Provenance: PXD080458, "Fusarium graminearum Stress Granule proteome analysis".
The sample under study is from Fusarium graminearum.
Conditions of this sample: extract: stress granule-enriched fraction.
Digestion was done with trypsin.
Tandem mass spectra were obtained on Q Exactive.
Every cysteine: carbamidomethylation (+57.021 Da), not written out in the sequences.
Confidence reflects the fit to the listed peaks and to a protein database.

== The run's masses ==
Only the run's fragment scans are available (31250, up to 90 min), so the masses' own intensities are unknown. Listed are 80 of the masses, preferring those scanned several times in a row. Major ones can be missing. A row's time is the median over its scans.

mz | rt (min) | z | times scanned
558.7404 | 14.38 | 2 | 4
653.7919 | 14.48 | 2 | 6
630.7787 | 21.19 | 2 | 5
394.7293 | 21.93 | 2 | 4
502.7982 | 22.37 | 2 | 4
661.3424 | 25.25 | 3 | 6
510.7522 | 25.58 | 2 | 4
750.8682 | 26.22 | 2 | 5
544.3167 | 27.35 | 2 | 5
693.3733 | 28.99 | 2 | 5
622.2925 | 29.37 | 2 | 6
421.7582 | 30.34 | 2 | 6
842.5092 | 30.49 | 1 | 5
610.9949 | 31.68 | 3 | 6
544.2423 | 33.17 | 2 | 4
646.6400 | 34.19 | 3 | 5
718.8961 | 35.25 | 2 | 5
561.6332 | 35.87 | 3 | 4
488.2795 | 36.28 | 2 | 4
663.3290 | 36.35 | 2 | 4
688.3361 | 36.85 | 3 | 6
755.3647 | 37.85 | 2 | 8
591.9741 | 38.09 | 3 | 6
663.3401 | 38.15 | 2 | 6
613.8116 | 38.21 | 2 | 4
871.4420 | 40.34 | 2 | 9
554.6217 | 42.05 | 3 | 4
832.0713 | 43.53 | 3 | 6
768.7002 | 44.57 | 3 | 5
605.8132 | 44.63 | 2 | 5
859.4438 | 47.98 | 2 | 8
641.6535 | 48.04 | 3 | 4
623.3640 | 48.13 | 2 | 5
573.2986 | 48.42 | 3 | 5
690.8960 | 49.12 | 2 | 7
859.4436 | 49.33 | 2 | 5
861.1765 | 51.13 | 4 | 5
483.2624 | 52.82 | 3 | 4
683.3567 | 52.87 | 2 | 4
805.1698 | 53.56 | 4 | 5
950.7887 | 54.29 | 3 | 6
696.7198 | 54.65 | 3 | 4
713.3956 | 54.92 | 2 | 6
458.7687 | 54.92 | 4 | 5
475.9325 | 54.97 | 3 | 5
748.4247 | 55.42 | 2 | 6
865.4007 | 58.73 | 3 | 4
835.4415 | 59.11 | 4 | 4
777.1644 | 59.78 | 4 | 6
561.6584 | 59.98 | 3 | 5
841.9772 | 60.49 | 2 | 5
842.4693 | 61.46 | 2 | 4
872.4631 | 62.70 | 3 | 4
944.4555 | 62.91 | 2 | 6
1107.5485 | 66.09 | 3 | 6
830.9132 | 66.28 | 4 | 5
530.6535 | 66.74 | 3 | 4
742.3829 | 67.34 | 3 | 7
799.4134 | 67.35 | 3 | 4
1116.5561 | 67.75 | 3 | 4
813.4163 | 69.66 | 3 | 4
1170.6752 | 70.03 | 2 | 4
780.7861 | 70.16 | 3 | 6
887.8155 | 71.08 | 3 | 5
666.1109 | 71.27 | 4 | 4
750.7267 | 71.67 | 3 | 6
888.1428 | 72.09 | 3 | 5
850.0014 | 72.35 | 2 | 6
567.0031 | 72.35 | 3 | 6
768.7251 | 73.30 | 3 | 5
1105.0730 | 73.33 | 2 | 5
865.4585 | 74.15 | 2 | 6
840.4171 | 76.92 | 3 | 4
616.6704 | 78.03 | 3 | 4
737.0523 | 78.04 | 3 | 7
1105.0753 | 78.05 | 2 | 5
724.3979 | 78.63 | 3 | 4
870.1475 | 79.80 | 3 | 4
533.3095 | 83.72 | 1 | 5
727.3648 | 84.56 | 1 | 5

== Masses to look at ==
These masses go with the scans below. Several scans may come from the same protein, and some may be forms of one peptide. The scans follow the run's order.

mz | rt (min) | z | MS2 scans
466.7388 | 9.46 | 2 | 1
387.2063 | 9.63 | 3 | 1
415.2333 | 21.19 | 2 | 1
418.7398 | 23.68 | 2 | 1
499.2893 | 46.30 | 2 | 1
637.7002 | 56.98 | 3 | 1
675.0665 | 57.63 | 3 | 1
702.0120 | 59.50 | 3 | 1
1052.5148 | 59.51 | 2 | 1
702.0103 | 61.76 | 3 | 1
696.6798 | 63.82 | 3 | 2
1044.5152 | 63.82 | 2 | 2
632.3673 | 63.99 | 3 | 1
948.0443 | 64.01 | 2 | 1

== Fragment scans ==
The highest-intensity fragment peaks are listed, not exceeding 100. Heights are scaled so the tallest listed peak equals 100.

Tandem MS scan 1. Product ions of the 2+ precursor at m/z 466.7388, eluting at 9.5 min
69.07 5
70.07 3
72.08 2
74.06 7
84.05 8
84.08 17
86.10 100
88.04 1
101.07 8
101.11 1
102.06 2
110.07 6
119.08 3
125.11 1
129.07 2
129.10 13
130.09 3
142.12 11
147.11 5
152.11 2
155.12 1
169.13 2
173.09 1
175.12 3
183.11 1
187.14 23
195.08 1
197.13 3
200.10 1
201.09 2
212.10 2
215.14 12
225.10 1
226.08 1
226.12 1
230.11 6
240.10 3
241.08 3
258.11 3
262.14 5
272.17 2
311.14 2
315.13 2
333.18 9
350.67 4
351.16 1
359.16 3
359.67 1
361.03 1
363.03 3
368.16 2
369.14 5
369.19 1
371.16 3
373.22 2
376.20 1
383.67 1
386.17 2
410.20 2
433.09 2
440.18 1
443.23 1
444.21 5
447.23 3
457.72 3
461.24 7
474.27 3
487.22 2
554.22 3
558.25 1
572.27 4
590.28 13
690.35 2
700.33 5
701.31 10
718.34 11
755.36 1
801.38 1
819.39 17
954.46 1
Leading candidate: ITQEQADK
How sure: 0.99
Other candidates: none
Ions assigned: 147.11 [y1], 262.14 [y2], 333.18 [y3], 461.24 [y4], 590.28 [y5], 718.34 [y6], 359.67 [y6(2+)], 819.39 [y7], 410.20 [y7(2+)], 215.14 [b2], 129.10 [y1-H2O], 130.09 [y1-NH3], 443.23 [y4-H2O], 444.21 [y4-NH3], 572.27 [y5-H2O], 700.33 [y6-H2O], 701.31 [y6-NH3], 350.67 [y6-H2O(2+)], 801.38 [y7-H2O], 197.13 [b2-H2O], 187.14 [a2], 200.10 [int(QA)], 212.10 [int(TQ-H2O)], 230.11 [int(TQ)], 240.10 [int(QE-H2O)], 258.11 [int(QE)], 315.13 [int(QAD)], 359.16 [int(TQE)], 368.16 [int(QEQ-H2O)], 386.17 [int(QEQ)], 487.22 [int(TQEQ)], 74.06 [imm. T], 84.05 [imm. E-H2O], 84.08 [imm. K-NH3], 86.10 [imm. L/I], 88.04 [imm. D], 101.07 [imm. Q], 101.11 [imm. K], 102.06 [imm. E]
Probable co-eluting peptide: KAEIGAANGHANSR, charge 3, m/z 465.91; its peaks: 175.12 [y1], 376.20 [y3], 447.23 [y4], 755.36 [y7], 954.46 [y10]

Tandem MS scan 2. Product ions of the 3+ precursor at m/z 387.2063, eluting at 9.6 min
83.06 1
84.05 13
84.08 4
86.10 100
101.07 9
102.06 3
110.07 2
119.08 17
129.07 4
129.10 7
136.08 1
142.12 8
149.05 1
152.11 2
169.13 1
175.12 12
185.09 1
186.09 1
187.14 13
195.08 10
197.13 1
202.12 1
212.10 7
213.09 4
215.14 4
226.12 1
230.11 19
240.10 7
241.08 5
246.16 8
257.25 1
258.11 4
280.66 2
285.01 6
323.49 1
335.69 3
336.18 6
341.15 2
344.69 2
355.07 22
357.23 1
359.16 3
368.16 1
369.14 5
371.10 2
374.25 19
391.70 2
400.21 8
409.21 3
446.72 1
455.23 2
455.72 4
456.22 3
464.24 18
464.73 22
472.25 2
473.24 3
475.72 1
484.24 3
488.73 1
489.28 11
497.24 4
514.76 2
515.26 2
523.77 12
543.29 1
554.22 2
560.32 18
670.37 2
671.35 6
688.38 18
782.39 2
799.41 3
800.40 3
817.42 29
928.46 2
Against scan 1, this peptide measures about 227.13 Da heavier. Recurring here: that scan's b2. Shifted by that mass: that scan's y1 to 374.25 (y3 here), y2 to 489.28 (y4 here), y3 to 560.32 (y5 here), y4 to 688.38 (y6 here), y5 to 817.42 (y7 here).
Leading candidate: ITQEQADKAR
How sure: 0.99
Other candidates: none
Ions assigned: 175.12 [y1], 246.16 [y2], 374.25 [y3], 489.28 [y4], 560.32 [y5], 280.66 [y5(2+)], 688.38 [y6], 344.69 [y6(2+)], 817.42 [y7], 409.21 [y7(2+)], 473.24 [y8(2+)], 523.77 [y9(2+)], 215.14 [b2], 357.23 [y3-NH3], 472.25 [y4-NH3], 543.29 [y5-NH3], 670.37 [y6-H2O], 671.35 [y6-NH3], 335.69 [y6-H2O(2+)], 336.18 [y6-NH3(2+)], 799.41 [y7-H2O], 800.40 [y7-NH3], 400.21 [y7-H2O(2+)], 928.46 [y8-NH3], 464.24 [y8-H2O(2+)], 464.73 [y8-NH3(2+)], 514.76 [y9-H2O(2+)], 197.13 [b2-H2O], 187.14 [a2], 202.12 [int(TQ-CO)], 212.10 [int(TQ-H2O)], 230.11 [int(TQ)], 240.10 [int(QE-H2O)], 258.11 [int(QE)], 341.15 [int(TQE-H2O)], 359.16 [int(TQE)], 84.05 [imm. E-H2O], 84.08 [imm. K-NH3], 86.10 [imm. L/I], 101.07 [imm. Q], 102.06 [imm. E], 515.26 [y9-H2O(2+)+i]

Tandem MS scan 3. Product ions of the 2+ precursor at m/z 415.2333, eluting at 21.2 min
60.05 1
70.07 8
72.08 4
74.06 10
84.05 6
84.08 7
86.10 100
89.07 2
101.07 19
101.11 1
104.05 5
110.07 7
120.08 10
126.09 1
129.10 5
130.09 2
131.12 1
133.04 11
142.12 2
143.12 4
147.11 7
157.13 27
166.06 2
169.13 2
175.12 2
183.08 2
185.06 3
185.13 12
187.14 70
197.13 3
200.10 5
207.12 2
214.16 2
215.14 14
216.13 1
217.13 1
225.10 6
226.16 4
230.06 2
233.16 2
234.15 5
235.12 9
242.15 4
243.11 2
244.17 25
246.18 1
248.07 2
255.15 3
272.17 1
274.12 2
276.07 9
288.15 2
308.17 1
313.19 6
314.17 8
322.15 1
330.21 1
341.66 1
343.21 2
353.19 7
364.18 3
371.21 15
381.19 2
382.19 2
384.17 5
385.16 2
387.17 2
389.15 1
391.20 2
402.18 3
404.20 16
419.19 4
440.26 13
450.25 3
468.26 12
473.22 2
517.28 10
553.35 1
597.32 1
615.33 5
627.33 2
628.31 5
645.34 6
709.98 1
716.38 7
Leading candidate: LAQICPK
How sure: 0.99
Other candidates: none
Ions assigned: 147.11 [y1], 244.17 [y2], 404.20 [y3], 517.28 [y4], 645.34 [y5], 716.38 [y6], 185.13 [b2], 313.19 [b3], 129.10 [y1-H2O], 130.09 [y1-NH3], 226.16 [y2-H2O], 387.17 [y3-NH3], 628.31 [y5-NH3], 157.13 [a2], 402.18 [int(QIC)], 473.22 [int(AQIC)], 70.07 [imm. P], 84.05 [imm. Q-NH3], 84.08 [imm. K-NH3], 86.10 [imm. L/I], 101.07 [imm. Q], 101.11 [imm. K], 133.04 [imm. C(cam)]

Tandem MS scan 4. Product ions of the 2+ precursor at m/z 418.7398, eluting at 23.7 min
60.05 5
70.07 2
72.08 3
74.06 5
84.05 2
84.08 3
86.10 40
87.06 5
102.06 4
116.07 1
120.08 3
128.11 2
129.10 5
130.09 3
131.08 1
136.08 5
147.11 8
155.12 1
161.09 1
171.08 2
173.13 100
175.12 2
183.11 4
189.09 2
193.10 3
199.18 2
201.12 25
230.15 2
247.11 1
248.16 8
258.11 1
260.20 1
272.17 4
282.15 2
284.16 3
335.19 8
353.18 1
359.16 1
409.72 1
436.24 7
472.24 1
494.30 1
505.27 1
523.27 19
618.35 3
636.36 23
Leading candidate: SLLSTSTK
How sure: 0.99
Other candidates: none
Ions assigned: 147.11 [y1], 248.16 [y2], 335.19 [y3], 436.24 [y4], 523.27 [y5], 636.36 [y6], 201.12 [b2], 129.10 [y1-H2O], 130.09 [y1-NH3], 230.15 [y2-H2O], 505.27 [y5-H2O], 183.11 [b2-H2O], 60.05 [a1], 173.13 [a2], 161.09 [int(ST-CO)], 171.08 [int(ST-H2O)], 189.09 [int(ST)], 74.06 [imm. T], 84.08 [imm. K-NH3], 86.10 [imm. L/I]

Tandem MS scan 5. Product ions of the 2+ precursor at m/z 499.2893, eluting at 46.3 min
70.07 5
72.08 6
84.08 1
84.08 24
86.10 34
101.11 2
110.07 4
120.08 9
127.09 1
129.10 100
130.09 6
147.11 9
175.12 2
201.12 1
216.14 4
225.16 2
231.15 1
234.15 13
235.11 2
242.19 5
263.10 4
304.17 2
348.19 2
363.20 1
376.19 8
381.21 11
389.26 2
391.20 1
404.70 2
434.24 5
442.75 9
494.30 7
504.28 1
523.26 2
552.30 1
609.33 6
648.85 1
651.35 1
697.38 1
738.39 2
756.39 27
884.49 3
Leading candidate: LKFDIFSK
How sure: 0.99
Other candidates: none
Ions assigned: 147.11 [y1], 234.15 [y2], 381.21 [y3], 494.30 [y4], 609.33 [y5], 756.39 [y6], 884.49 [y7], 442.75 [y7(2+)], 242.19 [b2], 389.26 [b3], 504.28 [b4], 129.10 [y1-H2O], 130.09 [y1-NH3], 216.14 [y2-H2O], 363.20 [y3-H2O], 738.39 [y6-H2O], 434.24 [y7-NH3(2+)], 225.16 [b2-NH3], 235.11 [int(FS)], 263.10 [int(FD)], 348.19 [int(IFS)], 376.19 [int(FDI)], 523.26 [int(FDIF)], 84.08 [imm. K-NH3], 86.10 [imm. L/I], 101.11 [imm. K], 120.08 [imm. F]

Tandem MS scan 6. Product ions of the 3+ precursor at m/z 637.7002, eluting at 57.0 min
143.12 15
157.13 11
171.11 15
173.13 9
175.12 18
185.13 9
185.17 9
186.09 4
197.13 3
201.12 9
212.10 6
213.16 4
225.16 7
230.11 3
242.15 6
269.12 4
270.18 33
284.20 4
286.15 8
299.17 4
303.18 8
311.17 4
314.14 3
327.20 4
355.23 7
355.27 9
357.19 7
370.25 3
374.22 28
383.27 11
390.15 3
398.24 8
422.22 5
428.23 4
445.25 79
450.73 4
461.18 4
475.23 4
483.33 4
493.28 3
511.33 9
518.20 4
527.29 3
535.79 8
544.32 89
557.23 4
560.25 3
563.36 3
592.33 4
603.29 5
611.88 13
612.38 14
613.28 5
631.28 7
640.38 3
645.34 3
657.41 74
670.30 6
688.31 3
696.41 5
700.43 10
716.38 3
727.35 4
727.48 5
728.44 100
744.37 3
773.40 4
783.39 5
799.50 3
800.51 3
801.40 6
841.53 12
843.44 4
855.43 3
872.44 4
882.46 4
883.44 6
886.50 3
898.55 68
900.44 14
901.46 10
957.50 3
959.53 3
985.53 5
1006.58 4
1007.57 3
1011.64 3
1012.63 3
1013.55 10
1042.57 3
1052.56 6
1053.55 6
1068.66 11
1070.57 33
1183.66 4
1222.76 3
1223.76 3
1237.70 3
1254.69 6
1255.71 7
Leading candidate: LGVIGAGQM[Oxidation]GLGIALVAAQR
How sure: 0.99
Other candidates: none
Ions assigned: 175.12 [y1], 303.18 [y2], 374.22 [y3], 445.25 [y4], 544.32 [y5], 657.41 [y6], 728.44 [y7], 841.53 [y8], 898.55 [y9], 1011.64 [y10], 1068.66 [y11], 171.11 [b2], 270.18 [b3], 383.27 [b4], 511.33 [b6], 696.41 [b8], 843.44 [b9], 1013.55 [b11], 1070.57 [b12], 1183.66 [b13], 1254.69 [b14], 286.15 [y2-NH3], 357.19 [y3-NH3], 428.23 [y4-NH3], 527.29 [y5-NH3], 640.38 [y6-NH3], 883.44 [b10-NH3], 1052.56 [b12-H2O], 143.12 [a2], 355.27 [a4], 483.33 [a6], 1042.57 [a12], 157.13 [int(IA-CO)], 185.13 [int(IA)], 185.17 [int(VI-CO)], 186.09 [int(GQ)], 213.16 [int(VI)], 242.15 [int(IGA)], 284.20 [int(LGI)], 299.17 [int(IGAG)], 314.14 [int(GAGQ)], 327.20 [int(GVIG)], 355.23 [int(LGIA)], 390.15 [int(GQM[Oxidation]G)], 1053.55 [b12-H2O+i]

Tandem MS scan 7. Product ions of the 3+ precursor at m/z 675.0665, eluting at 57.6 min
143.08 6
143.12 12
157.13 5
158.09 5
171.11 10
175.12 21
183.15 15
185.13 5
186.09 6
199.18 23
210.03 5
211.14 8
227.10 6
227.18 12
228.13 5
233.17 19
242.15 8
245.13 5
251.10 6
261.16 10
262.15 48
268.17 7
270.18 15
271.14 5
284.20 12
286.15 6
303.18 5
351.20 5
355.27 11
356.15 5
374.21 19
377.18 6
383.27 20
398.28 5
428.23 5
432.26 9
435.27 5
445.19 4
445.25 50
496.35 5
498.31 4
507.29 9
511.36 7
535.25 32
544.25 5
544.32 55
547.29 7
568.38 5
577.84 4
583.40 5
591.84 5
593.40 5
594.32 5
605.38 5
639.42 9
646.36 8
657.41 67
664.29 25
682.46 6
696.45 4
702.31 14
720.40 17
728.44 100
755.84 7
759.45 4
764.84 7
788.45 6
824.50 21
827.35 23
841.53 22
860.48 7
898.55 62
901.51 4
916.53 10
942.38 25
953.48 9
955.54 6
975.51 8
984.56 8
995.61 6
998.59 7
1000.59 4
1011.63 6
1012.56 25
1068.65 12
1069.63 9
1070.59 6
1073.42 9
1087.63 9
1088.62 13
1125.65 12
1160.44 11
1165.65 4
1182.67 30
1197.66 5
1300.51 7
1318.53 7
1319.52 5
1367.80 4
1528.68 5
Relative to scan 6, the neutral mass is about 112.10 Da heavier. Recurring here: scan 6's y4, y5, y6, y7, y8, y9, y10 and y11. Shifted by that mass: scan 6's b9 to 955.54 (b10 here), b11 to 1125.65 (b12 here), b12 to 1182.67 (b13 here).
Leading candidate: KLGVIGAGQMGLGIALVAAQR
How sure: 0.99
Other candidates: none
Ions assigned: 175.12 [y1], 303.18 [y2], 374.21 [y3], 445.25 [y4], 544.32 [y5], 657.41 [y6], 728.44 [y7], 841.53 [y8], 898.55 [y9], 1011.63 [y10], 1068.65 [y11], 398.28 [b4], 511.36 [b5], 568.38 [b6], 639.42 [b7], 696.45 [b8], 824.50 [b9], 955.54 [b10], 1012.56 [b11], 1125.65 [b12], 1182.67 [b13], 591.84 [b13(2+)], 158.09 [y1-NH3], 286.15 [y2-NH3], 428.23 [y4-NH3], 1165.65 [b13-NH3], 916.53 [b20-NH3(2+)], 984.56 [a11], 143.08 [int(AA)], 143.12 [int(LG-CO)], 157.13 [int(IA-CO)], 171.11 [int(LG)], 185.13 [int(IA)], 186.09 [int(GQ)], 228.13 [int(GLG)], 242.15 [int(IGA)], 270.18 [int(LGV)], 271.14 [int(AAQ)], 284.20 [int(LGI)], 383.27 [int(LGVI)]

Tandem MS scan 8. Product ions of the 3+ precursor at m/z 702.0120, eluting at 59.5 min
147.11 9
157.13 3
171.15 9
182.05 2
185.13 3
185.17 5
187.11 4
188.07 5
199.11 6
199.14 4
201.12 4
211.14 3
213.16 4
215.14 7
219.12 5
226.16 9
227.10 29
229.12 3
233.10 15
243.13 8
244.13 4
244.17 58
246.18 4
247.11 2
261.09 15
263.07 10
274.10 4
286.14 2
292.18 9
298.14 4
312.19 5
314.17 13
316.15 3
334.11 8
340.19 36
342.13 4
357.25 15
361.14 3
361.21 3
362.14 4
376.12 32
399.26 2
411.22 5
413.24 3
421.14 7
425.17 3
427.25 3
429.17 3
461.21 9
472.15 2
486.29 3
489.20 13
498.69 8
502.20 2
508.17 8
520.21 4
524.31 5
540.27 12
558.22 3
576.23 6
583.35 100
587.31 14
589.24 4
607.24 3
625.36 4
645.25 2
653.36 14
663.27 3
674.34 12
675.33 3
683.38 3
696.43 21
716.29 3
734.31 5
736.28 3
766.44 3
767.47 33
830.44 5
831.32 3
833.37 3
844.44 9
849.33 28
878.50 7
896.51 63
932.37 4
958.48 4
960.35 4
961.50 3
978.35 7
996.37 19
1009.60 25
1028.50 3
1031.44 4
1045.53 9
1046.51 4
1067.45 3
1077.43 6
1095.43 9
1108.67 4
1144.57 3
Leading candidate: MEDLSSADM[Oxidation]VIEAIPELPK
How sure: 0.99
Other candidates: none
Ions assigned: 147.11 [y1], 244.17 [y2], 357.25 [y3], 486.29 [y4], 583.35 [y5], 292.18 [y5(2+)], 696.43 [y6], 767.47 [y7], 896.51 [y8], 1009.60 [y9], 1108.67 [y10], 261.09 [b2], 376.12 [b3], 489.20 [b4], 576.23 [b5], 663.27 [b6], 734.31 [b7], 849.33 [b8], 996.37 [b9], 1095.43 [b10], 226.16 [y2-H2O], 878.50 [y8-H2O], 558.22 [b5-H2O], 645.25 [b6-H2O], 716.29 [b7-H2O], 831.32 [b8-H2O], 932.37 [b9-CH4SO], 978.35 [b9-H2O], 1031.44 [b10-CH4SO], 1077.43 [b10-H2O], 233.10 [a2], 461.21 [a4], 157.13 [int(AI-CO)], 185.13 [int(AI)], 185.17 [int(VI-CO)], 199.11 [int(PE-CO)], 201.12 [int(LS)], 211.14 [int(IP)], 213.16 [int(VI)], 215.14 [int(IE-CO)], 219.12 [int(M[Oxidation]V-CO)], 227.10 [int(PE)], 229.12 [int(DL)], 243.13 [int(IE)], 247.11 [int(M[Oxidation]V)], 263.07 [int(DM[Oxidation])], 274.10 [int(SAD)], 298.14 [int(DLS-H2O)], 314.17 [int(IEA)], 316.15 [int(DLS)], 334.11 [int(ADM[Oxidation])], 340.19 [int(IPE)], 361.14 [int(SSAD)], 362.14 [int(DM[Oxidation]V)], 411.22 [int(EAIP)], 413.24 [int(VIEA)], 421.14 [int(SADM[Oxidation])], 427.25 [int(IEAI)]

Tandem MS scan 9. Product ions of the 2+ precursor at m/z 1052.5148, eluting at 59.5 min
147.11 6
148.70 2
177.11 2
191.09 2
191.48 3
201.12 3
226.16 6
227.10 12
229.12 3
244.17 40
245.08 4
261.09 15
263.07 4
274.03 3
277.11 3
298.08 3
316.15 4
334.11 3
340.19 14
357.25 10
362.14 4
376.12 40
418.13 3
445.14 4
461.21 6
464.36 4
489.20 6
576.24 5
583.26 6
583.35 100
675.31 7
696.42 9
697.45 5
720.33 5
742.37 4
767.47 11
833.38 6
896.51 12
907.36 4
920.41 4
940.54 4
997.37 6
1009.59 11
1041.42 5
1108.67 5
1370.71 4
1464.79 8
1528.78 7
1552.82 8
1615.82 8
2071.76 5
Same neutral mass as scan 8, at another charge and at about the same time. Shared peaks include that scan's y2, y3, y5, y6, y7, y8, y9 and y10.
Leading candidate: MEDLSSADM[Oxidation]VIEAIPELPK
How sure: 0.99
Other candidates: none
Ions assigned: 147.11 [y1], 244.17 [y2], 357.25 [y3], 583.35 [y5], 696.42 [y6], 767.47 [y7], 896.51 [y8], 1009.59 [y9], 1108.67 [y10], 1370.71 [y12], 1528.78 [y14], 1615.82 [y15], 261.09 [b2], 376.12 [b3], 489.20 [b4], 576.24 [b5], 226.16 [y2-H2O], 1464.79 [y14-CH4SO], 461.21 [a4], 201.12 [int(LS)], 227.10 [int(PE)], 229.12 [int(DL)], 245.08 [int(ED)], 263.07 [int(DM[Oxidation])], 316.15 [int(DLS)], 340.19 [int(IPE)]

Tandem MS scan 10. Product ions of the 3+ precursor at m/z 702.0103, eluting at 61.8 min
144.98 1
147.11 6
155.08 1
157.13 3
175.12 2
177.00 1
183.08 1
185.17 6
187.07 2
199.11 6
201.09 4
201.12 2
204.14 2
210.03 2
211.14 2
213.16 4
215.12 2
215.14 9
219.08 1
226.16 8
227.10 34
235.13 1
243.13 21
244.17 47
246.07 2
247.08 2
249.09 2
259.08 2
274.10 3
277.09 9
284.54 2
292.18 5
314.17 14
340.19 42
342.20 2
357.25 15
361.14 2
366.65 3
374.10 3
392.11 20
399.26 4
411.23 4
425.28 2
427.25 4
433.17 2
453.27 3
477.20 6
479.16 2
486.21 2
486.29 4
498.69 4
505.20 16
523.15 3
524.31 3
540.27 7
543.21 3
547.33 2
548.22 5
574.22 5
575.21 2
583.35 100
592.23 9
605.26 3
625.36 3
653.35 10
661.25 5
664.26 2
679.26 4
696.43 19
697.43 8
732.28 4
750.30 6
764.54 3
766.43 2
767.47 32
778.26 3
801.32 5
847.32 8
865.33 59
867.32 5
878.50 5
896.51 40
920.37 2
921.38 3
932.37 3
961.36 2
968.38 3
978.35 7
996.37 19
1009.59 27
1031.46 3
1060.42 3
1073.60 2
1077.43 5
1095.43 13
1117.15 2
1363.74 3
The same precursor as scan 8, but 2 min later. A modification may sit on another residue here, which would move the fragments between the two sites. The peaks in common include that scan's y3, y4, y5, y5(2+), y6, y7, y8 and y9.
Leading candidate: M[Oxidation]EDLSSADMVIEAIPELPK
How sure: 0.99
Other candidates: none
Ions assigned: 147.11 [y1], 244.17 [y2], 357.25 [y3], 486.29 [y4], 583.35 [y5], 292.18 [y5(2+)], 696.43 [y6], 767.47 [y7], 896.51 [y8], 1009.59 [y9], 277.09 [b2], 392.11 [b3], 505.20 [b4], 592.23 [b5], 679.26 [b6], 750.30 [b7], 865.33 [b8], 996.37 [b9], 1095.43 [b10], 226.16 [y2-H2O], 878.50 [y8-H2O], 259.08 [b2-H2O], 374.10 [b3-H2O], 574.22 [b5-H2O], 661.25 [b6-H2O], 801.32 [b8-CH4SO], 847.32 [b8-H2O], 932.37 [b9-CH4SO], 978.35 [b9-H2O], 1077.43 [b10-H2O], 249.09 [a2], 477.20 [a4], 968.38 [a9], 183.08 [int(EA-H2O)], 185.17 [int(VI-CO)], 187.07 [int(AD)], 199.11 [int(PE-CO)], 201.09 [int(EA)], 201.12 [int(LS)], 211.14 [int(IP)], 213.16 [int(VI)], 215.14 [int(IE-CO)], 219.08 [int(DM-CO)], 227.10 [int(PE)], 243.13 [int(IE)], 247.08 [int(DM)], 274.10 [int(SAD)], 314.17 [int(IEA)], 340.19 [int(IPE)], 342.20 [int(VIE)], 361.14 [int(SSAD)], 411.23 [int(EAIP)], 427.25 [int(IEAI)], 453.27 [int(IPEL)]

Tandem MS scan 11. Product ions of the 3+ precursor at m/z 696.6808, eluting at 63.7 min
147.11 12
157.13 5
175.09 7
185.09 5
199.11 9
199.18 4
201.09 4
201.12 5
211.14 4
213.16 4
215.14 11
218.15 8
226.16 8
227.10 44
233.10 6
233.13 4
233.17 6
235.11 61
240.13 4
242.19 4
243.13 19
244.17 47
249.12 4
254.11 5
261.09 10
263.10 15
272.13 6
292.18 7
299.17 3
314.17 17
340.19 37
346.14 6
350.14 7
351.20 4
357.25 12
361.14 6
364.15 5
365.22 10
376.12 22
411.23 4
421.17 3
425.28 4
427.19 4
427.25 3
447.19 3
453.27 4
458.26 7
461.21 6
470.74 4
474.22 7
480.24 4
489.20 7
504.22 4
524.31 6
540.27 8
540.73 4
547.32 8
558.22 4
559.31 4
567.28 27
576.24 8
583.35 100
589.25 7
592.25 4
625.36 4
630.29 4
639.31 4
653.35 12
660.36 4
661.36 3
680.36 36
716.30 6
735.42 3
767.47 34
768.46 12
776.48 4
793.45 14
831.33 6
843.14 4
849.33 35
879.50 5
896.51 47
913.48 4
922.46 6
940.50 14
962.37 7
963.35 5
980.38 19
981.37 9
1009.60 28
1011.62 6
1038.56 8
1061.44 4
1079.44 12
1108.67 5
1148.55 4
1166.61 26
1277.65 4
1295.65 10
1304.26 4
Against scan 10, this peptide measures about 15.99 Da lighter. The peaks in common include that scan's y1, y2, y3, y5, y5(2+), y7, y8 and y9. Shifted by that mass: scan 10's b2 to 261.09, b3 to 376.12, b4 to 489.20, b5 to 576.24, b8 to 849.33.
Leading candidate: MEDLSSADMVIEAIPELPK
How sure: 0.99
Other candidates: none
Ions assigned: 147.11 [y1], 244.17 [y2], 357.25 [y3], 583.35 [y5], 292.18 [y5(2+)], 767.47 [y7], 896.51 [y8], 1009.60 [y9], 1108.67 [y10], 261.09 [b2], 376.12 [b3], 489.20 [b4], 576.24 [b5], 849.33 [b8], 980.38 [b9], 1079.44 [b10], 226.16 [y2-H2O], 558.22 [b5-H2O], 716.30 [b7-H2O], 831.33 [b8-H2O], 962.37 [b9-H2O], 1061.44 [b10-H2O], 233.10 [a2], 461.21 [a4], 314.17 [int(IEA)], 340.19 [int(IPE)], 346.14 [int(DMV)], 361.14 [int(SSAD)], 411.23 [int(EAIP)], 427.25 [int(IEAI)], 453.27 [int(IPEL)]

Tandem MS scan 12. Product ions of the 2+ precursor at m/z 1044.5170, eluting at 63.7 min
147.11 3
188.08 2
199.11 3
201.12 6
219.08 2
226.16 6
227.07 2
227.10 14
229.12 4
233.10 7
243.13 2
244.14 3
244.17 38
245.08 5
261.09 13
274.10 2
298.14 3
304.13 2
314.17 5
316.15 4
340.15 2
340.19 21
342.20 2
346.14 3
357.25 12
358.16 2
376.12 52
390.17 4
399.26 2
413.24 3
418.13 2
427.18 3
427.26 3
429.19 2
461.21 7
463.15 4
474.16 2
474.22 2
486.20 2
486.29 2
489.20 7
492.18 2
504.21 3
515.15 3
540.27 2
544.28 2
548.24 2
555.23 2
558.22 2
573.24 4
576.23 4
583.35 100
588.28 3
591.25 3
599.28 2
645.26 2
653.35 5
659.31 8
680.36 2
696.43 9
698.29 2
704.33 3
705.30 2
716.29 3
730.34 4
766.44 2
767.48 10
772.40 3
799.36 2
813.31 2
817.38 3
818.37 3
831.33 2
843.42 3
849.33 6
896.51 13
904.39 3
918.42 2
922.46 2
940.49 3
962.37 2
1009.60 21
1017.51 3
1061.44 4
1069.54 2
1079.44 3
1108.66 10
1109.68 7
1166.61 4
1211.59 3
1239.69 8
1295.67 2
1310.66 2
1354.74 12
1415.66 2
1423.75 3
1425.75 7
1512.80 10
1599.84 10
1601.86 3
Same neutral mass as scan 11, in a different charge state and at about the same time. Recurring here: that scan's b10, y1, y2, y3, y5, y8, y9 and y10.
Leading candidate: MEDLSSADMVIEAIPELPK
How sure: 0.99
Other candidates: none
Ions assigned: 147.11 [y1], 244.17 [y2], 357.25 [y3], 486.29 [y4], 583.35 [y5], 696.43 [y6], 896.51 [y8], 1009.60 [y9], 1108.66 [y10], 1239.69 [y11], 1354.74 [y12], 1512.80 [y14], 1599.84 [y15], 261.09 [b2], 376.12 [b3], 489.20 [b4], 576.23 [b5], 849.33 [b8], 1079.44 [b10], 226.16 [y2-H2O], 558.22 [b5-H2O], 645.26 [b6-H2O], 716.29 [b7-H2O], 962.37 [b9-H2O], 1061.44 [b10-H2O], 233.10 [a2], 461.21 [a4], 548.24 [a5], 199.11 [int(PE-CO)], 201.12 [int(LS)], 227.07 [int(ED-H2O)], 227.10 [int(PE)], 229.12 [int(DL)], 243.13 [int(IE)], 245.08 [int(ED)], 274.10 [int(SAD)], 298.14 [int(DLS-H2O)], 314.17 [int(IEA)], 316.15 [int(DLS)], 340.15 [int(EDL-H2O)], 340.19 [int(IPE)], 342.20 [int(VIE)], 346.14 [int(DMV)], 358.16 [int(EDL)], 413.24 [int(VIEA)], 427.26 [int(IEAI)]

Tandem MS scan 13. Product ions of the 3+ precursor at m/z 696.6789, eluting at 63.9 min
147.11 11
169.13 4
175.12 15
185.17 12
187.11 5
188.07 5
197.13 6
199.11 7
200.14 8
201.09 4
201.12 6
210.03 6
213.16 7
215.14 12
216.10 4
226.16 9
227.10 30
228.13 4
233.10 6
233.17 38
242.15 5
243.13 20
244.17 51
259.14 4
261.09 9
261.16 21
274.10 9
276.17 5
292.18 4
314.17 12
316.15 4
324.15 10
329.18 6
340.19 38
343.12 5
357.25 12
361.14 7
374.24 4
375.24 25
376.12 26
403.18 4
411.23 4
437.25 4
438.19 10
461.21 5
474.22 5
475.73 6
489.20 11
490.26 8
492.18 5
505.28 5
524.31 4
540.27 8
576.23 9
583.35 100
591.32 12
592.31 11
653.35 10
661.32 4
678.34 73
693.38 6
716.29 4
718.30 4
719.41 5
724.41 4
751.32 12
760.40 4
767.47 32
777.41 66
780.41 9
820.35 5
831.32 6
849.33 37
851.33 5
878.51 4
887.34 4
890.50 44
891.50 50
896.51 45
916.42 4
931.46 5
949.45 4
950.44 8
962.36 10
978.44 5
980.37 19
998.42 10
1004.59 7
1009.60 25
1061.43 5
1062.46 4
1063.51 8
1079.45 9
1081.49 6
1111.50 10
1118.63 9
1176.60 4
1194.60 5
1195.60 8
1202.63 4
The same neutral mass as scan 12, in a different charge state and at about the same time. Recurring here: scan 12's b8, b10, y1, y2, y3, y5, y8 and y9.
Leading candidate: MEDLSSADMVIEAIPELPK
How sure: 0.99
Other candidates: none
Ions assigned: 147.11 [y1], 244.17 [y2], 357.25 [y3], 583.35 [y5], 292.18 [y5(2+)], 767.47 [y7], 896.51 [y8], 1009.60 [y9], 261.09 [b2], 376.12 [b3], 489.20 [b4], 576.23 [b5], 849.33 [b8], 980.37 [b9], 1079.45 [b10], 226.16 [y2-H2O], 375.24 [y7-H2O(2+)], 716.29 [b7-H2O], 831.32 [b8-H2O], 962.36 [b9-H2O], 1061.43 [b10-H2O], 233.10 [a2], 461.21 [a4], 274.10 [int(SAD)], 314.17 [int(IEA)], 316.15 [int(DLS)], 340.19 [int(IPE)], 361.14 [int(SSAD)], 403.18 [int(DLSS)], 411.23 [int(EAIP)]

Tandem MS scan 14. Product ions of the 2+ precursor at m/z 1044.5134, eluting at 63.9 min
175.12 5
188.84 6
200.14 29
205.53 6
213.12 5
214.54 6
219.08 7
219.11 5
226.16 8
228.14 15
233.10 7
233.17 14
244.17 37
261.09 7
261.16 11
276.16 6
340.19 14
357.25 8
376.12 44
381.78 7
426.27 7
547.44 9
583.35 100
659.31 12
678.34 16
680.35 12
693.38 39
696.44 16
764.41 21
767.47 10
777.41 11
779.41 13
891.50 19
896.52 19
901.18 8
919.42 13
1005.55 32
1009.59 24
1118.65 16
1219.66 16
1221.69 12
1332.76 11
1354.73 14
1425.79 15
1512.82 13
The same neutral mass as scan 13, in a different charge state and at about the same time. The peaks in common include that scan's b2, b3, y2, y3, y5, y7, y8 and y9.
Leading candidate: MEDLSSADMVIEAIPELPK
How sure: 0.99
Other candidates: none
Ions assigned: 244.17 [y2], 357.25 [y3], 583.35 [y5], 696.44 [y6], 767.47 [y7], 896.52 [y8], 1009.59 [y9], 1354.73 [y12], 1425.79 [y13], 1512.82 [y14], 261.09 [b2], 376.12 [b3], 226.16 [y2-H2O], 1221.69 [y11-H2O], 233.10 [a2], 340.19 [int(IPE)]

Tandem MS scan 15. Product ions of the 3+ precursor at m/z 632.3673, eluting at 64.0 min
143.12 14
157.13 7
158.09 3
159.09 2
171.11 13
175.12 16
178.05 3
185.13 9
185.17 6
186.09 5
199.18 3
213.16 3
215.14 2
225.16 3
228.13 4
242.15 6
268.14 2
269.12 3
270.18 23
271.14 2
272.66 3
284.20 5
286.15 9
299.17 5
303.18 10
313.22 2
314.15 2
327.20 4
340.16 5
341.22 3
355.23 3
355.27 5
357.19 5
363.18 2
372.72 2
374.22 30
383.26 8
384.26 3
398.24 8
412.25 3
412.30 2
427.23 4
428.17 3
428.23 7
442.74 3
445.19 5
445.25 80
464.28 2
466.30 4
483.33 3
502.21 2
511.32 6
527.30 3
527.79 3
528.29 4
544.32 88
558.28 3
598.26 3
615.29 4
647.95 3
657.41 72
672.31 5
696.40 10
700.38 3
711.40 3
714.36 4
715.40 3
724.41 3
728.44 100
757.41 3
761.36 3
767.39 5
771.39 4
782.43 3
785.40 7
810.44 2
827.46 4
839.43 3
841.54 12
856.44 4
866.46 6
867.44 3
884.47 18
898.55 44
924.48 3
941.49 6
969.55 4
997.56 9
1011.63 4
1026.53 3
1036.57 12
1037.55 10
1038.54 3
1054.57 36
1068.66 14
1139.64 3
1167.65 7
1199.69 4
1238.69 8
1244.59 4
Relative to scan 6, the neutral mass is about 16.00 Da lighter. Recurring here: scan 6's y4, y5, y6, y7, y8, y9, y10 and y11. Shifted by that mass: that scan's b9 to 827.46, b11 to 997.56, b12 to 1054.57, b13 to 1167.65, b14 to 1238.69.
Leading candidate: LGVIGAGQMGLGIALVAAQR
How sure: 0.99
Other candidates: none
Ions assigned: 175.12 [y1], 303.18 [y2], 374.22 [y3], 445.25 [y4], 544.32 [y5], 272.66 [y5(2+)], 657.41 [y6], 728.44 [y7], 841.54 [y8], 898.55 [y9], 1011.63 [y10], 1068.66 [y11], 1199.69 [y12], 171.11 [b2], 270.18 [b3], 383.26 [b4], 511.32 [b6], 696.40 [b8], 827.46 [b9], 884.47 [b10], 997.56 [b11], 1054.57 [b12], 1167.65 [b13], 1238.69 [b14], 158.09 [y1-NH3], 286.15 [y2-NH3], 357.19 [y3-NH3], 428.23 [y4-NH3], 527.30 [y5-NH3], 866.46 [b10-H2O], 867.44 [b10-NH3], 1036.57 [b12-H2O], 1037.55 [b12-NH3], 143.12 [a2], 355.27 [a4], 483.33 [a6], 157.13 [int(IA-CO)], 185.13 [int(IA)], 185.17 [int(VI-CO)], 186.09 [int(GQ)], 213.16 [int(VI)], 228.13 [int(GLG)], 242.15 [int(IGA)], 271.14 [int(AAQ)], 284.20 [int(LGI)], 299.17 [int(IGAG)], 314.15 [int(GAGQ)], 327.20 [int(GVIG)], 341.22 [int(VIGA)], 355.23 [int(LGIA)]

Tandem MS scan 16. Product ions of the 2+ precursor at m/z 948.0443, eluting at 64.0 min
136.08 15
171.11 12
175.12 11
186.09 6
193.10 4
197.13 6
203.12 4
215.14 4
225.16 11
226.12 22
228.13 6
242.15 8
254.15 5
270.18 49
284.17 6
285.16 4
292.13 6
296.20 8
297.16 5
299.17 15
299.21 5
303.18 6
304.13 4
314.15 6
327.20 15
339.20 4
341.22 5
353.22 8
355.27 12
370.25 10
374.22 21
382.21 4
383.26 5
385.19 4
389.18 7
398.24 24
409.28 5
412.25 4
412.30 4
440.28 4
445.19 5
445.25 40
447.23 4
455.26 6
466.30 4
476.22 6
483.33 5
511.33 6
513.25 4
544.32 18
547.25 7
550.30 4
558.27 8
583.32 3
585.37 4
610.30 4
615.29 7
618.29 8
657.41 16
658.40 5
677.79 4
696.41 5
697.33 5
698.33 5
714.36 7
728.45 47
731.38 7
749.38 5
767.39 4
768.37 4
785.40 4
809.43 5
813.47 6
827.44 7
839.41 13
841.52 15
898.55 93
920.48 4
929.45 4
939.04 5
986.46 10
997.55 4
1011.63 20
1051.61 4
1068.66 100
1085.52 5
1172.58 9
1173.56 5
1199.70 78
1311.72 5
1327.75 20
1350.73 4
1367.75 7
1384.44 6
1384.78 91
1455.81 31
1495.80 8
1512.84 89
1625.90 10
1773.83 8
Same neutral mass as scan 15, at another charge and at about the same time. Recurring here: scan 15's y5, y6, y7, y8, y9, y10, y11 and y12.
Leading candidate: LGVIGAGQMGLGIALVAAQR
How sure: 0.99
Other candidates: none
Ions assigned: 175.12 [y1], 303.18 [y2], 374.22 [y3], 445.25 [y4], 544.32 [y5], 657.41 [y6], 728.45 [y7], 841.52 [y8], 898.55 [y9], 1011.63 [y10], 1068.66 [y11], 1199.70 [y12], 1327.75 [y13], 1384.78 [y14], 1455.81 [y15], 1512.84 [y16], 1625.90 [y17], 813.47 [y17(2+)], 171.11 [b2], 270.18 [b3], 383.26 [b4], 440.28 [b5], 511.33 [b6], 696.41 [b8], 827.44 [b9], 997.55 [b11], 1051.61 [y11-NH3], 1367.75 [y14-NH3], 1495.80 [y16-NH3], 809.43 [b9-H2O], 355.27 [a4], 483.33 [a6], 939.04 [parent-H2O(2+)], 186.09 [int(GQ)], 228.13 [int(GLG)], 242.15 [int(IGA)], 299.17 [int(IGAG)], 314.15 [int(GAGQ)], 327.20 [int(GVIG)], 341.22 [int(VIGA)]

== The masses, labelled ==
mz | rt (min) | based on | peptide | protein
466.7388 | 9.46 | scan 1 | ITQEQADK | 3-hydroxybutyryl-CoA dehydrogenase (A0A2H3FLK2)
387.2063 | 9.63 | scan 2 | ITQEQADKAR | 3-hydroxybutyryl-CoA dehydrogenase (A0A2H3FLK2)
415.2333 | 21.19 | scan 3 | LAQICPK | 3-hydroxybutyryl-CoA dehydrogenase (A0A2H3FLK2)
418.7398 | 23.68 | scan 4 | SLLSTSTK | 3-hydroxybutyryl-CoA dehydrogenase (A0A2H3FLK2)
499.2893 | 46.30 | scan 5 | LKFDIFSK | 3-hydroxybutyryl-CoA dehydrogenase (A0A2H3FLK2)
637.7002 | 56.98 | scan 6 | LGVIGAGQM[Oxidation]GLGIALVAAQR | 3-hydroxybutyryl-CoA dehydrogenase (A0A2H3FLK2)
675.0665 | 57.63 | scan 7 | KLGVIGAGQMGLGIALVAAQR | 3-hydroxybutyryl-CoA dehydrogenase (A0A2H3FLK2)
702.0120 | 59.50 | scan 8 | MEDLSSADM[Oxidation]VIEAIPELPK | 3-hydroxybutyryl-CoA dehydrogenase (A0A2H3FLK2)
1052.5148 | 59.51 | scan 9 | MEDLSSADM[Oxidation]VIEAIPELPK | 3-hydroxybutyryl-CoA dehydrogenase (A0A2H3FLK2)
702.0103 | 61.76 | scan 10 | M[Oxidation]EDLSSADMVIEAIPELPK | 3-hydroxybutyryl-CoA dehydrogenase (A0A2H3FLK2)
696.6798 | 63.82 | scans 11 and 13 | MEDLSSADMVIEAIPELPK | 3-hydroxybutyryl-CoA dehydrogenase (A0A2H3FLK2)
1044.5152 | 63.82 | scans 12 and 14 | MEDLSSADMVIEAIPELPK | 3-hydroxybutyryl-CoA dehydrogenase (A0A2H3FLK2)
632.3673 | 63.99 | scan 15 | LGVIGAGQMGLGIALVAAQR | 3-hydroxybutyryl-CoA dehydrogenase (A0A2H3FLK2)
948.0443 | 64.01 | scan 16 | LGVIGAGQMGLGIALVAAQR | 3-hydroxybutyryl-CoA dehydrogenase (A0A2H3FLK2)

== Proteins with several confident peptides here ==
- Scans 1, 2, 3, 4, 5, 6, 7, 8, 9, 10, 11, 12, 13, 14, 15 and 16: 8 peptides of 3-hydroxybutyryl-CoA dehydrogenase (FUG_LOCUS104036, A0A2H3FLK2, Gibberella zeae). These scans cover residues 34-54 and 89-140 of its 319 residues.